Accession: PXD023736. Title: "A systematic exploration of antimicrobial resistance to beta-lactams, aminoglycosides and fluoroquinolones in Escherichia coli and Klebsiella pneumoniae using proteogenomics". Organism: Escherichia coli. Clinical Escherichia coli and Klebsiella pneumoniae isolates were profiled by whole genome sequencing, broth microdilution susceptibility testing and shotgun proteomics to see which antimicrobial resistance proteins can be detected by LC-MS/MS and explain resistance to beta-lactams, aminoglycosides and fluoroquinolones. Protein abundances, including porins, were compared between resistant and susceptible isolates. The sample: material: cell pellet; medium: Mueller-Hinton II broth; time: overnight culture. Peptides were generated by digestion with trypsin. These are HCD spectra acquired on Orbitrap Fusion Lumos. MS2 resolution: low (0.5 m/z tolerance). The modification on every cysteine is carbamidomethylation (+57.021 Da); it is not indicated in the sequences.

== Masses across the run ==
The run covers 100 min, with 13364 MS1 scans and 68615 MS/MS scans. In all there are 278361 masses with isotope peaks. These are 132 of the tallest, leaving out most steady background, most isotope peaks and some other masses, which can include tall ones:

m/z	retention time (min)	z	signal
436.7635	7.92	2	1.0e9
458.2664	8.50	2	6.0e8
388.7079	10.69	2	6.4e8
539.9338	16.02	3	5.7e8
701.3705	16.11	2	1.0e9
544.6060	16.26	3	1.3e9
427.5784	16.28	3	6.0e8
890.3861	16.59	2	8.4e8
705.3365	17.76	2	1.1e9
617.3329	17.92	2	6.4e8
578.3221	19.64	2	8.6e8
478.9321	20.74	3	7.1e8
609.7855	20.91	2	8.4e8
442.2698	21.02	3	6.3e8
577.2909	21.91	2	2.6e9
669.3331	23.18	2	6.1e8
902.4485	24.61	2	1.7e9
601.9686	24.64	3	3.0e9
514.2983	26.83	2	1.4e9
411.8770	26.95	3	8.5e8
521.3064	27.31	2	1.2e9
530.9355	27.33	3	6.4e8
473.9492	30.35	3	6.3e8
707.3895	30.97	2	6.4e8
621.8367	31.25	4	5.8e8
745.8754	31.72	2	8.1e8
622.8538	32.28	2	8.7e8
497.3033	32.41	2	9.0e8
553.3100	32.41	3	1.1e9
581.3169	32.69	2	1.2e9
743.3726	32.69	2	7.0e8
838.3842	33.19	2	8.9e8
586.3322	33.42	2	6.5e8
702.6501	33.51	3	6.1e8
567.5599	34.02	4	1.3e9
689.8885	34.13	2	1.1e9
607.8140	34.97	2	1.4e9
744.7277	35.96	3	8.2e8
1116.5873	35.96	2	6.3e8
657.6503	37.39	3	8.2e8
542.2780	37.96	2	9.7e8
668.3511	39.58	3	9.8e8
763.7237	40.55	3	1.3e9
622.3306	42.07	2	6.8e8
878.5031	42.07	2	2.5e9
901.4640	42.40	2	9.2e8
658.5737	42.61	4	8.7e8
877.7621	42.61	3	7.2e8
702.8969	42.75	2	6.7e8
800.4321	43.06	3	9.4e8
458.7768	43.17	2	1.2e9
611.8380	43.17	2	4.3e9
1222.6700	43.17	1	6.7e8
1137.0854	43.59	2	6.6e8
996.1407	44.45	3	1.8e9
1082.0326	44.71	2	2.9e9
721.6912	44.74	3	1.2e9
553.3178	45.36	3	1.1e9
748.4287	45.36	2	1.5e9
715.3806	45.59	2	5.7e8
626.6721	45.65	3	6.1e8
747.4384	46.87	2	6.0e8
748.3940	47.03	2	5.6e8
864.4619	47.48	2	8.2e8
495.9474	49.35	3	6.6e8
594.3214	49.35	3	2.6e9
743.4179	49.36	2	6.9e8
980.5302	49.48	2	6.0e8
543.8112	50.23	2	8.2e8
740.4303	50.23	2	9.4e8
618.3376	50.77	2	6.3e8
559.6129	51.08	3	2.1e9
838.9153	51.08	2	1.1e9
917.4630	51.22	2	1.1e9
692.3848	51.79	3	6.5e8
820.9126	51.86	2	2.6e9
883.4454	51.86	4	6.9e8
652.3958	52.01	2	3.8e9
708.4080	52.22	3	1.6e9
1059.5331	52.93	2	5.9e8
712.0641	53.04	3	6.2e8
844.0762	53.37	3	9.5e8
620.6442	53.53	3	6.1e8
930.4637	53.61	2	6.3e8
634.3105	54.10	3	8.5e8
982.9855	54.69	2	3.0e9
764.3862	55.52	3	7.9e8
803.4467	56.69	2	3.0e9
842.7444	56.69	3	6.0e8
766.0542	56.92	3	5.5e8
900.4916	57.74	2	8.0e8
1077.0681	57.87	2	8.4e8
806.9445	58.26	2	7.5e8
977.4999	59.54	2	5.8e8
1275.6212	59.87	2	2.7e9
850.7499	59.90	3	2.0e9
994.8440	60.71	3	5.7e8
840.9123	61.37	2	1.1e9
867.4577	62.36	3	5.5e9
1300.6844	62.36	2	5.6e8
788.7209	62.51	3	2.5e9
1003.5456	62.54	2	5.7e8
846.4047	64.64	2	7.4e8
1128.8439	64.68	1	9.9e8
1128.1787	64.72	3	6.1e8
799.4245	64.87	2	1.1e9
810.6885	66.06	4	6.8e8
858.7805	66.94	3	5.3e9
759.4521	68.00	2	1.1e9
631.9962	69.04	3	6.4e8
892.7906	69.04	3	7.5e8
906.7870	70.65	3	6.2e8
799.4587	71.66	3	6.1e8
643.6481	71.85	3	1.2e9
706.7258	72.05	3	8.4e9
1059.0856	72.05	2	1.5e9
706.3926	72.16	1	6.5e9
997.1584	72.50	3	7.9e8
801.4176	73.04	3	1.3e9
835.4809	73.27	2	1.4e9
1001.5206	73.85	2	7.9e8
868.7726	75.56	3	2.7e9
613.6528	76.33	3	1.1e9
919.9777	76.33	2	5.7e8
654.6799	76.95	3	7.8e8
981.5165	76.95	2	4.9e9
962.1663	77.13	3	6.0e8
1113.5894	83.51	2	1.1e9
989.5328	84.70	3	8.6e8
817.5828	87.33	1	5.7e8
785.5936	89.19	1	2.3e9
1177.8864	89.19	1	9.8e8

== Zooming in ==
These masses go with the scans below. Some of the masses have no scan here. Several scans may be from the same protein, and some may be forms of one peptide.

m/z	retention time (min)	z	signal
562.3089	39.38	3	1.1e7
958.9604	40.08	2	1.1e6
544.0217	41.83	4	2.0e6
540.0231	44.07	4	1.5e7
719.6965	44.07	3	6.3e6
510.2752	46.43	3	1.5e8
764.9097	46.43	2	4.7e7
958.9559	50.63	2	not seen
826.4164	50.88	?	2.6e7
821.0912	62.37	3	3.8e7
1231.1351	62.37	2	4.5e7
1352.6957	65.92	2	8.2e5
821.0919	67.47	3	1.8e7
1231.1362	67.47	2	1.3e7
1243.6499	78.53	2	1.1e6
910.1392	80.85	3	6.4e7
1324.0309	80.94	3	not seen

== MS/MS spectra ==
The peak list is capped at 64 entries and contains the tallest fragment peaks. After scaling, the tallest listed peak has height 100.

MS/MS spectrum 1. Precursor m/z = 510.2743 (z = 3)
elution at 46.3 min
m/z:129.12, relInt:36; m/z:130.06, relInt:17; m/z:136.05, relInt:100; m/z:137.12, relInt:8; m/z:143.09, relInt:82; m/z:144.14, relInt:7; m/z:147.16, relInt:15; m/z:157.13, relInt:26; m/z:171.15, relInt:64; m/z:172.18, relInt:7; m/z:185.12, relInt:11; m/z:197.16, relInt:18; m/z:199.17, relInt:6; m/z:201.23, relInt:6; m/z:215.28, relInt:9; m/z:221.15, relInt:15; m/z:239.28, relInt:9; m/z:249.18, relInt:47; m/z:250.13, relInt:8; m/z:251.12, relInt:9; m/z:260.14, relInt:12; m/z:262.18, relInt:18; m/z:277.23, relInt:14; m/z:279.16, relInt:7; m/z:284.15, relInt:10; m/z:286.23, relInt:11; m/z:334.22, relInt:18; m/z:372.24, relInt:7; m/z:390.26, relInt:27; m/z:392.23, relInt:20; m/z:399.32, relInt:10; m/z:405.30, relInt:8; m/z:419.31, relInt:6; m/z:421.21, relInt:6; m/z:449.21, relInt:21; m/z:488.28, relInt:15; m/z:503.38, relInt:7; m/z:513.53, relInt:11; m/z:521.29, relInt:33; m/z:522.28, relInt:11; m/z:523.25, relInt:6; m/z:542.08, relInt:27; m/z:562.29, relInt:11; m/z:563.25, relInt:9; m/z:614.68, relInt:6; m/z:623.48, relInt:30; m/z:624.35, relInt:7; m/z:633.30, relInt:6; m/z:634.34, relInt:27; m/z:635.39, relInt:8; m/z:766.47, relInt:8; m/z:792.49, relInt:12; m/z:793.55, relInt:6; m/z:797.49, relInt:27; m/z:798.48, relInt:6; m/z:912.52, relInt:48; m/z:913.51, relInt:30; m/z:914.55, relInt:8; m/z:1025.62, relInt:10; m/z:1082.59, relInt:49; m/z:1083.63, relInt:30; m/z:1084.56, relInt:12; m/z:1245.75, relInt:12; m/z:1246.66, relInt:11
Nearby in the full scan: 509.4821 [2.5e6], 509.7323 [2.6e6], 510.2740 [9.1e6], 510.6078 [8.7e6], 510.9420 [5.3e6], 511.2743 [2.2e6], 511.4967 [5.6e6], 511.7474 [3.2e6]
Top candidate: VALYGIDYLMKDK
Confidence: 0.99
Protein: Formate acetyltransferase 1 (pflB, P09373)
Assignments: 129.12: y1-H2O; 136.05: imm. Y; 143.09: a2; 147.16: y1; 171.15: b2; 262.18: y2; 284.15: b3; 372.24: y3-H2O; 390.26: y3; 399.32: y6(2+); 419.31: a4; 503.38: y4-H2O; 513.53: y8(2+); 521.29: y4; 522.28: y4 iso1; 542.08: y9(2+); 623.48: y10(2+); 634.34: y5; 635.39: y5 iso1; 797.49: y6; 798.48: y6 iso1; 912.52: y7; 913.51: y7 iso1; 1025.62: y8; 1082.59: y9; 1083.63: y9 iso1; 1245.75: y10; 1246.66: y10 iso1

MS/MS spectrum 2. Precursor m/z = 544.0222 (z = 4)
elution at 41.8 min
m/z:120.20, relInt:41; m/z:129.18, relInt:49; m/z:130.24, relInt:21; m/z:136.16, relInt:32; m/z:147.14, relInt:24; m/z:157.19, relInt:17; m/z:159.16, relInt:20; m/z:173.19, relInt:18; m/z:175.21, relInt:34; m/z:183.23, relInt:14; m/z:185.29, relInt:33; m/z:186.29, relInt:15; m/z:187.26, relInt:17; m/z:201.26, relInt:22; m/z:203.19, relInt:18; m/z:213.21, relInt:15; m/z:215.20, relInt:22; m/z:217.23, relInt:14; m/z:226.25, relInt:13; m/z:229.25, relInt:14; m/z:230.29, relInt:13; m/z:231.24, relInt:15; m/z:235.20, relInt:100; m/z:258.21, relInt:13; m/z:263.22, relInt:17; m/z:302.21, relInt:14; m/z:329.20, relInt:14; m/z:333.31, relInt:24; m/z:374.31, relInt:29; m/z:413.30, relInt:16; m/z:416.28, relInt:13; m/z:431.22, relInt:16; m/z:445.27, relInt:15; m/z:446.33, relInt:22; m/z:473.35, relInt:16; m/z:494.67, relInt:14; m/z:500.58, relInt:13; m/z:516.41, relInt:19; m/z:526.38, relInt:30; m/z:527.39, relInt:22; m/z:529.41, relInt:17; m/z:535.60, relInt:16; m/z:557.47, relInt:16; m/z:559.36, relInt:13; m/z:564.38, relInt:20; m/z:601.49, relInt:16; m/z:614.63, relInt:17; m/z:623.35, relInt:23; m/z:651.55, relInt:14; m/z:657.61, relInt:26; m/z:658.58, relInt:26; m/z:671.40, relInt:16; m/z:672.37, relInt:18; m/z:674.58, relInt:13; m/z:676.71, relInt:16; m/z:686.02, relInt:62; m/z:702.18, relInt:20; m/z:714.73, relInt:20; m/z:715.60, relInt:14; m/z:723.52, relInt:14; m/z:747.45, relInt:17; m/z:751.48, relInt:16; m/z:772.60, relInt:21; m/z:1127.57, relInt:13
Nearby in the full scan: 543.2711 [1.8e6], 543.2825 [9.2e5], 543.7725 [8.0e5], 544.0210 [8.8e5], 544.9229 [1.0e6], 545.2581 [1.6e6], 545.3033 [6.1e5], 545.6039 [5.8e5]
Top candidate: AGKITEQEAQEM(ox)VDHLVMK
Confidence: 0.50
Not ruled out: AGKITEQEAQEMVDHLVM(ox)K - 0.35
Protein: Formate acetyltransferase 1 (pflB, P09373)
Assignments (top candidate): 147.14: y1; 229.25: a3; 473.35: y4-NH3; 559.36: y9(2+); 623.35: y10(2+); 723.52: y12(2+)

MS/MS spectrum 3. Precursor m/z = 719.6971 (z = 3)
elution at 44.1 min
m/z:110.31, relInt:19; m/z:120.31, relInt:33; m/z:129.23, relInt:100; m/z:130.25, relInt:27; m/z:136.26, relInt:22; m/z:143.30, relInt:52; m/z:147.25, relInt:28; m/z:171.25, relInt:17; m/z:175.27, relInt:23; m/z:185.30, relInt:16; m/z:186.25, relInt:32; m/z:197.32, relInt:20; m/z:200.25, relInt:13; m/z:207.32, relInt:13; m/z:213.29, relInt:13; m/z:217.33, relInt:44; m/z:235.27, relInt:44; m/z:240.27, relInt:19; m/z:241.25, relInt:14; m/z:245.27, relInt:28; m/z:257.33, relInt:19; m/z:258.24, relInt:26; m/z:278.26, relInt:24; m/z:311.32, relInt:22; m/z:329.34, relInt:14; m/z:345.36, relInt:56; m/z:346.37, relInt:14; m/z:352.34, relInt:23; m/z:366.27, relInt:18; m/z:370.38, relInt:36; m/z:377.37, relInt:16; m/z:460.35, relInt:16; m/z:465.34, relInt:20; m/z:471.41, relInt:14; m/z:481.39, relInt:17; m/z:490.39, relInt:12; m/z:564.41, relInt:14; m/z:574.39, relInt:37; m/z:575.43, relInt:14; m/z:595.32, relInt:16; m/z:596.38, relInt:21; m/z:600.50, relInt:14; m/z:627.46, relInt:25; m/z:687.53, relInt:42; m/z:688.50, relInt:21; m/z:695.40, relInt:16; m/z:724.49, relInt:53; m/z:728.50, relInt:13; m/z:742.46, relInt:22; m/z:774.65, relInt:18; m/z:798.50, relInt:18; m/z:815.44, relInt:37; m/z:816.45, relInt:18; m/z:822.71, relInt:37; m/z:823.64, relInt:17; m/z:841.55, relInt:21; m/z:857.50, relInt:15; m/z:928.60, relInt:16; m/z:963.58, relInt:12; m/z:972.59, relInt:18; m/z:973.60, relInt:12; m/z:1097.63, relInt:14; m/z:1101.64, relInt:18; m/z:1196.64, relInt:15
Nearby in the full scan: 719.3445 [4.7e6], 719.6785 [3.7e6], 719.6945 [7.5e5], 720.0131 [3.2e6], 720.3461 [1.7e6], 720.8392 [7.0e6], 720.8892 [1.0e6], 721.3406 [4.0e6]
Top candidate: AGKITEQEAQEMVDHLVMK
Confidence: 0.99
Protein: Formate acetyltransferase 1 (pflB, P09373)
Assignments: 110.31: imm. H; 147.25: y1; 240.27: b3-NH3; 257.33: b3; 278.26: y2; 352.34: b4-H2O; 370.38: b4; 377.37: y3; 471.41: b5; 490.39: y4; 600.50: b6; 627.46: y5; 724.49: y6-H2O; 728.50: b7; 742.46: y6; 841.55: y7; 857.50: b8; 928.60: b9; 972.59: y8; 973.60: y8 iso1; 1101.64: y9

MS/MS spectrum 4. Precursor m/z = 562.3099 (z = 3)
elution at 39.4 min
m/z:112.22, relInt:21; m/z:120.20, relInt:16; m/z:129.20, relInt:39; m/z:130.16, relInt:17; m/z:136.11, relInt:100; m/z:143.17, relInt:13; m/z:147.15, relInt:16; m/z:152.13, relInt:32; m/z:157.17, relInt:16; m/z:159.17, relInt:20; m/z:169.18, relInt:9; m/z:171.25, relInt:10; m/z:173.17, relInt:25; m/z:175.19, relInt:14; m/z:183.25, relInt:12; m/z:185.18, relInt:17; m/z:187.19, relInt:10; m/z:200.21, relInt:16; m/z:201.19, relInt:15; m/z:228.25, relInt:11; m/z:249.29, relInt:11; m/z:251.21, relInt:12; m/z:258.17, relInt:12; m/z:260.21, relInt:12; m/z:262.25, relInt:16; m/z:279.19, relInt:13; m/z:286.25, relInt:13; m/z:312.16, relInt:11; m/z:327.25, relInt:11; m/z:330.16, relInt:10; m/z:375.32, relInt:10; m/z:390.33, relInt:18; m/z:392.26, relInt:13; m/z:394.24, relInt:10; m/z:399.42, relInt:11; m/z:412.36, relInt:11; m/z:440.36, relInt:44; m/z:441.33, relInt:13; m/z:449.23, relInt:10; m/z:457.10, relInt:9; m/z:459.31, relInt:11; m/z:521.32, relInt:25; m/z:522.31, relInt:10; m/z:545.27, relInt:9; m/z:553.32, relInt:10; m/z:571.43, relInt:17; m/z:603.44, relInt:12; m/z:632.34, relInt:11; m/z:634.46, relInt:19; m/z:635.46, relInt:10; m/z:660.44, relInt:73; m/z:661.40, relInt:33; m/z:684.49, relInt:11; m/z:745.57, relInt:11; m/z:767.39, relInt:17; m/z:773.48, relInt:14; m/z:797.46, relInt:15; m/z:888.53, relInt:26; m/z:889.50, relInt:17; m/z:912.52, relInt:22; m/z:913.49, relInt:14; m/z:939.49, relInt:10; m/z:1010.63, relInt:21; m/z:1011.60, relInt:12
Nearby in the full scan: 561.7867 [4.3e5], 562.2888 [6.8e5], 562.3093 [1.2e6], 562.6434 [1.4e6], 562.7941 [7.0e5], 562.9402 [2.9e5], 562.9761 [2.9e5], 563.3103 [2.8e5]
Relative to scan 1, this peptide measures about 156.11 Da heavier. Shared peaks include that scan's y1, y2, y3, y4, y5, y6, y6(2+) and y7. Moved by the same mass: that scan's b2 to 327.25 (b3 here), b3 to 440.36 (b4 here).
Top candidate: RVALYGIDYLMKDK
Confidence: 0.99
Protein: Formate acetyltransferase 1 (pflB, P09373)
Assignments: 129.20: a1 or y1-H2O; 136.11: imm. Y; 147.15: y1; 228.25: a2; 262.25: y2; 327.25: b3; 390.33: y3; 399.42: y6(2+); 412.36: a4; 440.36: b4; 441.33: b4 iso1; 457.10: y7(2+); 521.32: y4; 522.31: y4 iso1; 603.44: b5; 634.46: y5; 635.46: y5 iso1; 660.44: b6; 661.40: b6 iso1; 773.48: b7; 797.46: y6; 888.53: b8; 889.50: b8 iso1; 912.52: y7; 913.49: y7 iso1

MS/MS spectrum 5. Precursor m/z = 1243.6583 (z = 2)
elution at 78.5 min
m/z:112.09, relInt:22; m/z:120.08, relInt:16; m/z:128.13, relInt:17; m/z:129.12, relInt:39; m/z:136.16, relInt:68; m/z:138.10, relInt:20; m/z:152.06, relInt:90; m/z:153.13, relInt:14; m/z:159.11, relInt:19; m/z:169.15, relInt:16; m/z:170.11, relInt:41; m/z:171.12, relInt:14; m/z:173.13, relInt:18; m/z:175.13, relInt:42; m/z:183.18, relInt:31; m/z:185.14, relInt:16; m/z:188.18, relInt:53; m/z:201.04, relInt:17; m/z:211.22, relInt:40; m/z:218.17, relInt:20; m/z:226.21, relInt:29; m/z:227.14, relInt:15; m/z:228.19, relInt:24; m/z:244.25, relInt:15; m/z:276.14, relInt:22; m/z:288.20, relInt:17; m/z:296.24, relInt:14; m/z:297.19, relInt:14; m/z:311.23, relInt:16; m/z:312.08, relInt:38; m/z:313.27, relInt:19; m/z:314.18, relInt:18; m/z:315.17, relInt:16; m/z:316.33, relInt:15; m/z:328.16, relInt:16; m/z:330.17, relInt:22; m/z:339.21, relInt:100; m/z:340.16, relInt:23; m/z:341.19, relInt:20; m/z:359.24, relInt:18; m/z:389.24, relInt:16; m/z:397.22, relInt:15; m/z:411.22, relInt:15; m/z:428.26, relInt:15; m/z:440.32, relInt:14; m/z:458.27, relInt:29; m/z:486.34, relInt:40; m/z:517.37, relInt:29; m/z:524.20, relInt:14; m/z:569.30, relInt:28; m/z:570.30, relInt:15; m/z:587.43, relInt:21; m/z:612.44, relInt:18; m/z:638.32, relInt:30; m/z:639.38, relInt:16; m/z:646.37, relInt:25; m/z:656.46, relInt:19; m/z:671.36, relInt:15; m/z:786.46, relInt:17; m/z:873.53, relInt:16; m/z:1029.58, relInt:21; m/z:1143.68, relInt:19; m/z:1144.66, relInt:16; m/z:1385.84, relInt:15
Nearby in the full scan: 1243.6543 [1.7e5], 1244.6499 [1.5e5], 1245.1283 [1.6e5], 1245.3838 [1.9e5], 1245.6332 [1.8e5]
Top candidate: (+26)-LAQFTSLQADLENGVNLEQTIR
Confidence: 0.90
Protein: Formate acetyltransferase 1 (pflB, P09373)
Assignments: 112.09: a1; 120.08: imm. F; 175.13: y1; 183.18: a2; 211.22: b2; 288.20: y2; 311.23: a3; 339.21: b3; 389.24: y3; 458.27: a4; 486.34: b4; 517.37: y4; 569.30: b5-H2O; 587.43: b5; 646.37: y5; 656.46: b6-H2O; 786.46: y14(2+); 873.53: y7; 1029.58: y9; 1143.68: y10; 1144.66: y10 iso1; 1385.84: y12

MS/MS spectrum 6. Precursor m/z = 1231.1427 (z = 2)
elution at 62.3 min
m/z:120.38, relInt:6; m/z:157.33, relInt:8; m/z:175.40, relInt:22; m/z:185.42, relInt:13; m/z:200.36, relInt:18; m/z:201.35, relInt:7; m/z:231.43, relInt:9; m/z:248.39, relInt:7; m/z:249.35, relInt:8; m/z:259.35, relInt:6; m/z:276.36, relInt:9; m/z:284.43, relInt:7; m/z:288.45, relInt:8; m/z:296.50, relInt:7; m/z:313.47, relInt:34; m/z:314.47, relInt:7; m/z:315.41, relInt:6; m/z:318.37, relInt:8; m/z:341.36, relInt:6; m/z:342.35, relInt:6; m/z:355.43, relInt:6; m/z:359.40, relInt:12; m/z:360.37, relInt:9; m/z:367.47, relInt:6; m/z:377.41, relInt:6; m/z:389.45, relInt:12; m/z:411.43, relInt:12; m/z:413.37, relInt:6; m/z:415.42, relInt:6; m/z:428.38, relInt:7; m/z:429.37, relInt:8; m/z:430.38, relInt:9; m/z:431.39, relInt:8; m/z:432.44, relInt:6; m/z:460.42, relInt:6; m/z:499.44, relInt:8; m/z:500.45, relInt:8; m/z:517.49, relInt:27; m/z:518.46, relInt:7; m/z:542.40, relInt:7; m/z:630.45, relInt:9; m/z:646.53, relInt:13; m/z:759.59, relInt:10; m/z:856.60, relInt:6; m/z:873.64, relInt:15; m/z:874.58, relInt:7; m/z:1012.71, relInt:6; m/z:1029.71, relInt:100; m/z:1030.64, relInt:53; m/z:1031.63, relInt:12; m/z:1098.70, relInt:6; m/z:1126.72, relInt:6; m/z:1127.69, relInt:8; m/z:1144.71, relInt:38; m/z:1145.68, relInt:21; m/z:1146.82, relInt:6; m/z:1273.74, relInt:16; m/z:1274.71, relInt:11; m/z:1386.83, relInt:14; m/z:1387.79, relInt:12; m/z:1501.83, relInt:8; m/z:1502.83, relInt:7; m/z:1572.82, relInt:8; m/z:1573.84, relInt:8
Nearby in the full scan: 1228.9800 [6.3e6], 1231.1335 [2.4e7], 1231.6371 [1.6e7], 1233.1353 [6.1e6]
Relative to scan 5, this peptide measures about 25.03 Da lighter. Recurring here: that scan's y1, y2, y3, y4, y5, y7 and y9.
Top candidate: LAQFTSLQADLEN(deam)GVNLEQTIR
Confidence: 0.90
Protein: Formate acetyltransferase 1 (pflB, P09373)
Assignments: 120.38: imm. F; 175.40: y1; 185.42: b2; 288.45: y2; 313.47: b3; 389.45: y3; 460.42: b4; 499.44: y4-H2O; 500.45: y4-NH3; 517.49: y4; 518.46: y4 iso1; 630.45: b6-H2O; 646.53: y5; 759.59: y6; 856.60: y7-NH3; 873.64: y7; 874.58: y7 iso1; 1012.71: y9-NH3; 1029.71: y9; 1030.64: y9 iso1; 1126.72: y10-H2O; 1127.69: y10-NH3; 1144.71: y10; 1145.68: y10 iso1; 1273.74: y11; 1274.71: y11 iso1; 1386.83: y12; 1387.79: y12 iso1; 1501.83: y13; 1502.83: y13 iso1; 1572.82: y14; 1573.84: y14 iso1

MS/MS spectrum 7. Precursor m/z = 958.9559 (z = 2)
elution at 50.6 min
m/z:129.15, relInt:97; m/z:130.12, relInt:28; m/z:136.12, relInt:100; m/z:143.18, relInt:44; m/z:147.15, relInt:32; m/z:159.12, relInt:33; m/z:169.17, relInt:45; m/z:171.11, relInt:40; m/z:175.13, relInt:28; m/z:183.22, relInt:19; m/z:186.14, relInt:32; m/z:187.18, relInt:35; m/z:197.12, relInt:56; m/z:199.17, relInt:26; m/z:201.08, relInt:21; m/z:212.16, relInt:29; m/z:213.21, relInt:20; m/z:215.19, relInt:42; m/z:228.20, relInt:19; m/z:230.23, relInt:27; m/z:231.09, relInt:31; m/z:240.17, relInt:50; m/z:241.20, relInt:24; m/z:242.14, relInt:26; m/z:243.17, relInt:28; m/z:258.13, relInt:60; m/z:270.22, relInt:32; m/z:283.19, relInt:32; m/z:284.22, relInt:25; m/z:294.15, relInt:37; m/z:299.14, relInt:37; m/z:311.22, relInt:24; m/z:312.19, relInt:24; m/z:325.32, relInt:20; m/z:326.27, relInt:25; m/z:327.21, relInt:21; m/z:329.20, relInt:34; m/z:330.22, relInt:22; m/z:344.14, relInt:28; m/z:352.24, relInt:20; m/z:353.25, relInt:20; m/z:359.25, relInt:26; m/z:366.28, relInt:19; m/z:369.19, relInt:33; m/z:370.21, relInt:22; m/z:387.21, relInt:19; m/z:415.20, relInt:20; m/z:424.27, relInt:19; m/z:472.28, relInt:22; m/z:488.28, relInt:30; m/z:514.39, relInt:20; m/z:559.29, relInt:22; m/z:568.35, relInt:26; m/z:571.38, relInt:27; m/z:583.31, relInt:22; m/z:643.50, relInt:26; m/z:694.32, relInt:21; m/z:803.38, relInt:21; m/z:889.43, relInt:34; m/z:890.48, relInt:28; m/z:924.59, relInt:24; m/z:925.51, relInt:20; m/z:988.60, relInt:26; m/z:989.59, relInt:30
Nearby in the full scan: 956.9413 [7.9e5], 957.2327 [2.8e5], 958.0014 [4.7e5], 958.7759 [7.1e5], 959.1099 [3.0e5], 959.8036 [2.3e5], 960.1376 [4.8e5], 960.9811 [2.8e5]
Top candidate: ITEQEAQEMVDHLVM(ox)K
Confidence: 0.90
Not ruled out: ITEQEAQEM(ox)VDHLVMK - 0.05
Protein: Formate acetyltransferase 1 (pflB, P09373)
Assignments (top candidate): 129.15: y1-H2O; 147.15: y1; 187.18: a2; 197.12: b2-H2O; 215.19: b2; 294.15: y2; 326.27: b3-H2O; 344.14: b3; 472.28: b4; 488.28: y4-H2O; 559.29: y9(2+); 583.31: b5-H2O; 643.50: y5; 988.60: y8

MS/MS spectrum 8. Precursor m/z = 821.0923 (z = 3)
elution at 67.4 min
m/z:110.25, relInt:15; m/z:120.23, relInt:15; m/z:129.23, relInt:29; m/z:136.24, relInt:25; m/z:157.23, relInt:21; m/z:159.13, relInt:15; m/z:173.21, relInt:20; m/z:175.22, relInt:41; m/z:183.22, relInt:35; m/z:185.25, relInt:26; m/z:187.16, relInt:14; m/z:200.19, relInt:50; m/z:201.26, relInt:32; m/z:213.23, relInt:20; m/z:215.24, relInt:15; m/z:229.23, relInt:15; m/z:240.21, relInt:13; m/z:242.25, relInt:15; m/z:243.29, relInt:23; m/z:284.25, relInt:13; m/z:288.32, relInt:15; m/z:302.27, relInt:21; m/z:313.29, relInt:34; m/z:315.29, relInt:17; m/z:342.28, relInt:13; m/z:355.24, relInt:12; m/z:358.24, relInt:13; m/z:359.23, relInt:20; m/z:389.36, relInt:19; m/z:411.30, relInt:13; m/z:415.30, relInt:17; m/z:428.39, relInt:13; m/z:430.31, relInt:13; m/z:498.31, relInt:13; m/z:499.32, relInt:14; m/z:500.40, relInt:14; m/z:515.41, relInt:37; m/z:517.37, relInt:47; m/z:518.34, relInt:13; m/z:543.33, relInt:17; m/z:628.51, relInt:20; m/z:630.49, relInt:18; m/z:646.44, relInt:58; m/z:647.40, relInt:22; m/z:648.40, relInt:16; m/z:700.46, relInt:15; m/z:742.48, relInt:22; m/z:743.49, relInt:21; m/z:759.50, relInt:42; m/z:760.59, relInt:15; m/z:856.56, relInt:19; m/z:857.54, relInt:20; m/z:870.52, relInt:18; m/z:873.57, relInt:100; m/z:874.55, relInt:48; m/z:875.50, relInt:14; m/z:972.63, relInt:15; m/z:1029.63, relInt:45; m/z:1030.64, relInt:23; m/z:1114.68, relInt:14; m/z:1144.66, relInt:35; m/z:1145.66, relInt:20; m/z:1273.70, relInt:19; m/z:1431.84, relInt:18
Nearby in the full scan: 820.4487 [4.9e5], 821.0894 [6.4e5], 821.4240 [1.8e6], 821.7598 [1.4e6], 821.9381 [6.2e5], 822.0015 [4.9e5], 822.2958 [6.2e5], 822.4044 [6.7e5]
The same neutral mass as scan 6, at another charge, but 5 min later. The peaks in common include scan 6's y3, y4, y5, y6, y7, y9, y10 and y11.
Top candidate: LAQFTSLQADLEN(deam)GVNLEQTIR
Confidence: 0.98
Protein: Formate acetyltransferase 1 (pflB, P09373)
Assignments: 120.23: imm. F; 157.23: a2 or y1-H2O; 175.22: y1; 185.25: b2; 288.32: y2; 313.29: b3; 389.36: y3; 499.32: y4-H2O; 515.41: y9(2+); 517.37: y4; 518.34: y4 iso1; 543.33: b5-H2O; 628.51: y11-H2O(2+) or y5-H2O; 630.49: b6-H2O; 646.44: y5; 647.40: y5 iso1; 742.48: y6-NH3 or y13-H2O(2+); 759.50: y6; 760.59: y6 iso1; 856.56: y7-NH3; 873.57: y7; 874.55: y7 iso1; 972.63: y8; 1029.63: y9; 1030.64: y9 iso1; 1144.66: y10; 1145.66: y10 iso1; 1273.70: y11

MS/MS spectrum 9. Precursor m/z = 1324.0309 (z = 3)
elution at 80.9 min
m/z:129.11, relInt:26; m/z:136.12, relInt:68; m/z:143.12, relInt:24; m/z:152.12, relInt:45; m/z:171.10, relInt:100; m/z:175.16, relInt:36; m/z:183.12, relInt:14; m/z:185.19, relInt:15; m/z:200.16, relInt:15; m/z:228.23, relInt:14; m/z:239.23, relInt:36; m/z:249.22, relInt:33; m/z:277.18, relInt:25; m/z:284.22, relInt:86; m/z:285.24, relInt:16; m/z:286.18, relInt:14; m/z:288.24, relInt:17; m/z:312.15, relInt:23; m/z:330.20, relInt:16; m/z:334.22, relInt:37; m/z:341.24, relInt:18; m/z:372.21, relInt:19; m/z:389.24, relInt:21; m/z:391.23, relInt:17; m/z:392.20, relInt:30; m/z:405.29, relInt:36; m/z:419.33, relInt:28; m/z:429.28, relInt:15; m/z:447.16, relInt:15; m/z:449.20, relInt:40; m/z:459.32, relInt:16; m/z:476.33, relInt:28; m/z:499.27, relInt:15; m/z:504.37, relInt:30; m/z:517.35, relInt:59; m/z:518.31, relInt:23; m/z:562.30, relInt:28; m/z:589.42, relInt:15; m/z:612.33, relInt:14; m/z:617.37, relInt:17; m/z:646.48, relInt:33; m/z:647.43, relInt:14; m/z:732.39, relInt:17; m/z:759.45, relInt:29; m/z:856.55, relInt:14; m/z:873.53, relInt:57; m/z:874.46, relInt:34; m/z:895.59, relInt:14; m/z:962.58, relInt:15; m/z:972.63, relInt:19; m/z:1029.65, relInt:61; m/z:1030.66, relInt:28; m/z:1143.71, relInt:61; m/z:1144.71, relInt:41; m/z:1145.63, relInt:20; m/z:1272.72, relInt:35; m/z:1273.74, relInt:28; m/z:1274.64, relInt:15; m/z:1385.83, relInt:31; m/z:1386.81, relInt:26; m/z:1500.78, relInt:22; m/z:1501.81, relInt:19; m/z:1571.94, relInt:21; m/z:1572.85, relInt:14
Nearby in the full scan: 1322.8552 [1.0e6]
Against scan 5, the neutral mass is about 1483.77 Da heavier. Recurring here: that scan's y2, y3, y4, y5, y7, y9, y10 and y12.
Top candidate: VALYGIDYLMKDKLAQFTSLQADLENGVNLEQTIR
Confidence: 0.99
Protein: Formate acetyltransferase 1 (pflB, P09373)
Assignments: 136.12: imm. Y; 143.12: a2; 171.10: b2; 175.16: y1; 284.22: b3; 288.24: y2; 372.21: y3-NH3; 389.24: y3; 419.33: a4; 429.28: b4-H2O; 476.33: a5; 499.27: y4-H2O; 504.37: b5; 517.35: y4; 518.31: y4 iso1; 589.42: a6; 617.37: b6; 646.48: y5; 647.43: y5 iso1; 732.39: b7; 759.45: y6; 856.55: y7-NH3; 873.53: y7; 874.46: y7 iso1; 895.59: b8; 972.63: y8; 1029.65: y9; 1030.66: y9 iso1; 1143.71: y10; 1144.71: y10 iso1; 1272.72: y11; 1273.74: y11 iso1; 1385.83: y12; 1386.81: y12 iso1; 1500.78: y13; 1501.81: y13 iso1; 1571.94: y14; 1572.85: y14 iso1

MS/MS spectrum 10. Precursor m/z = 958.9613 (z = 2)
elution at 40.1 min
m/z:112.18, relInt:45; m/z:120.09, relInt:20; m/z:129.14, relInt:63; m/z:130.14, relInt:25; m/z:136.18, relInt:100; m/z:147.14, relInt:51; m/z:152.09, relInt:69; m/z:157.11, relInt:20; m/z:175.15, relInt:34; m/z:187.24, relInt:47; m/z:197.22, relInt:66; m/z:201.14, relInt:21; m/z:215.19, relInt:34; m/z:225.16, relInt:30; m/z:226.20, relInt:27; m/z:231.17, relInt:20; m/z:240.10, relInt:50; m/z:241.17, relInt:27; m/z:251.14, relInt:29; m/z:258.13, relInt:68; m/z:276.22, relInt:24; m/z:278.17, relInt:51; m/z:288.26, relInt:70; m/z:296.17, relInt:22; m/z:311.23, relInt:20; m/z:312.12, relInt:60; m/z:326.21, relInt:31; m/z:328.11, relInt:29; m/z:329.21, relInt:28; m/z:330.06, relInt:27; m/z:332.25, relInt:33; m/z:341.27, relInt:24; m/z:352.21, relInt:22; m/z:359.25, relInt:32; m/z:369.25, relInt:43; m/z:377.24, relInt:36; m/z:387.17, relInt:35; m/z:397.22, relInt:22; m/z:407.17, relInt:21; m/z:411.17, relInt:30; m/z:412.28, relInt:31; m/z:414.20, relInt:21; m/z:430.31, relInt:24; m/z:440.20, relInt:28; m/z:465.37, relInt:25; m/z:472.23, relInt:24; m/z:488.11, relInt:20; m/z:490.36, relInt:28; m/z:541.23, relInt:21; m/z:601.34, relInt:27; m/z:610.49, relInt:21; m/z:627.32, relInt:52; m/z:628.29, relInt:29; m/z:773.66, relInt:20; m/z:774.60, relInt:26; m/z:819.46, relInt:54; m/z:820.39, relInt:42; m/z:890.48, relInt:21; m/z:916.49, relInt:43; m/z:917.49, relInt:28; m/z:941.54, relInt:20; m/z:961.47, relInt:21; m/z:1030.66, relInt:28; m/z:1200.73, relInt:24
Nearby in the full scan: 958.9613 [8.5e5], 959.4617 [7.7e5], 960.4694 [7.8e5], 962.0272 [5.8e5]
The same precursor as scan 7, but 11 min earlier. A modification may sit on another residue here, which would move the fragments between the two sites. Recurring here: scan 7's b2, b4 and y1.
Top candidate: ITEQEAQEM(ox)VDHLVMK
Confidence: 0.99
Protein: Formate acetyltransferase 1 (pflB, P09373)
Assignments: 129.14: y1-H2O; 147.14: y1; 187.24: a2; 197.22: b2-H2O; 215.19: b2; 278.17: y2; 326.21: b3-H2O; 359.25: y3-H2O; 377.24: y3; 472.23: b4; 490.36: y4; 601.34: b5; 627.32: y5

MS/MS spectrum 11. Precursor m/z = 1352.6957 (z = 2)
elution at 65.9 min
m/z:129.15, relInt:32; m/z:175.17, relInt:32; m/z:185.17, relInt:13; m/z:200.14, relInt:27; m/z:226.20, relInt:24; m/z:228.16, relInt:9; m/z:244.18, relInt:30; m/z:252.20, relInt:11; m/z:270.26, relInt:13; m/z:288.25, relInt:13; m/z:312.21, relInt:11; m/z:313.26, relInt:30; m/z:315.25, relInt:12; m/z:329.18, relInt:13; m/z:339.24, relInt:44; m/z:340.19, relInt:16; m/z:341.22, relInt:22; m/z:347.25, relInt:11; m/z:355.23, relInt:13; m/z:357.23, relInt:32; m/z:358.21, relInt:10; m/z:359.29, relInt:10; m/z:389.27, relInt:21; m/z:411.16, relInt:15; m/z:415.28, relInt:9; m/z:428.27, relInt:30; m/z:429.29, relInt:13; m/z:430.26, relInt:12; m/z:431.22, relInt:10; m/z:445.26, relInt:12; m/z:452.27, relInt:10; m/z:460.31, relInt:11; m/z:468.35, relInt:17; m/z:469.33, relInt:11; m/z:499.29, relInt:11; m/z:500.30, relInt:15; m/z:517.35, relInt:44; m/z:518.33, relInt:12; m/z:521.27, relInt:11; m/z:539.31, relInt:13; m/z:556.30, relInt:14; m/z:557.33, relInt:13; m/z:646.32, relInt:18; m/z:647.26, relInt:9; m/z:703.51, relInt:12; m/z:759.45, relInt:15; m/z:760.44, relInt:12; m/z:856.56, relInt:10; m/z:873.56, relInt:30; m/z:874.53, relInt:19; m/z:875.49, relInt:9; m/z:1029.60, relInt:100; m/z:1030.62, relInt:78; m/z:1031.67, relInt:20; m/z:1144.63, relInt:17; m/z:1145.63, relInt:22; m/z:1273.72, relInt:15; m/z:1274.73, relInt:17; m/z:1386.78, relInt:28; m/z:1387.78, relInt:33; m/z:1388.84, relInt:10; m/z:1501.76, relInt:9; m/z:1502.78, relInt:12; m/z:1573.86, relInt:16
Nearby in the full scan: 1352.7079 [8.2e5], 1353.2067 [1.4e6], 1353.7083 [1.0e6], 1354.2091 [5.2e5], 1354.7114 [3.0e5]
Compared with scan 6, this peptide measures about 243.11 Da heavier. The peaks in common include that scan's y5, y6, y7, y9, y10, y11, y12 and y13. Shifted by that mass: scan 6's b2 to 428.27 (b4 here), b3 to 556.30 (b5 here), b4 to 703.51 (b6 here).
Top candidate: DKLAQFTSLQADLEN(deam)GVNLEQTIR
Confidence: 0.90
Protein: Formate acetyltransferase 1 (pflB, P09373)
Assignments: 175.17: y1; 226.20: b2-H2O; 244.18: b2; 270.26: y2-H2O; 288.25: y2; 329.18: a3; 339.24: b3-H2O; 357.23: b3; 358.21: b3 iso1; 389.27: y3; 411.16: b4-NH3; 428.27: b4; 499.29: y4-H2O; 500.30: y4-NH3; 517.35: y4; 518.33: y4 iso1; 539.31: b5-NH3; 556.30: b5; 646.32: y5; 647.26: y5 iso1; 703.51: b6; 759.45: y6; 856.56: y7-NH3; 873.56: y7; 1029.60: y9; 1030.62: y9 iso1; 1144.63: y10; 1273.72: y11; 1386.78: y12; 1501.76: y13

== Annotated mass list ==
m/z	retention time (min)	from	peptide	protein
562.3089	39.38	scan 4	RVALYGIDYLMKDK	pflB
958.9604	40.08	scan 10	ITEQEAQEM(ox)VDHLVMK	pflB
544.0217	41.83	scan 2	AGKITEQEAQEM(ox)VDHLVMK (site uncertain)	pflB
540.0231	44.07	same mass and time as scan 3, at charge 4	AGKITEQEAQEMVDHLVMK	pflB
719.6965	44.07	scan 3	AGKITEQEAQEMVDHLVMK	pflB
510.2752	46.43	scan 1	VALYGIDYLMKDK	pflB
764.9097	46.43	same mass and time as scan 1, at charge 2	VALYGIDYLMKDK	pflB
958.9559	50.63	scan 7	ITEQEAQEMVDHLVM(ox)K (site uncertain)	pflB
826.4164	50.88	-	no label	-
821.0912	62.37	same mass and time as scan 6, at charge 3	LAQFTSLQADLEN(deam)GVNLEQTIR	pflB
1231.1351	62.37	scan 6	LAQFTSLQADLEN(deam)GVNLEQTIR	pflB
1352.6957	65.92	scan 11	DKLAQFTSLQADLEN(deam)GVNLEQTIR	pflB
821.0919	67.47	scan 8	LAQFTSLQADLEN(deam)GVNLEQTIR	pflB
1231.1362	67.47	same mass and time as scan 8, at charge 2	LAQFTSLQADLEN(deam)GVNLEQTIR	pflB
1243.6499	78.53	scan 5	(+26)-LAQFTSLQADLENGVNLEQTIR	pflB
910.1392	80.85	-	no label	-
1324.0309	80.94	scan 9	VALYGIDYLMKDKLAQFTSLQADLENGVNLEQTIR	pflB

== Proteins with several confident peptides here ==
- Scans 1, 2, 3, 4, 5, 6, 7, 8, 9, 10 and 11: 7 peptides of Formate acetyltransferase 1 (pflB, P09373). These scans cover residues 184-219 and 294-312 of its 760 residues.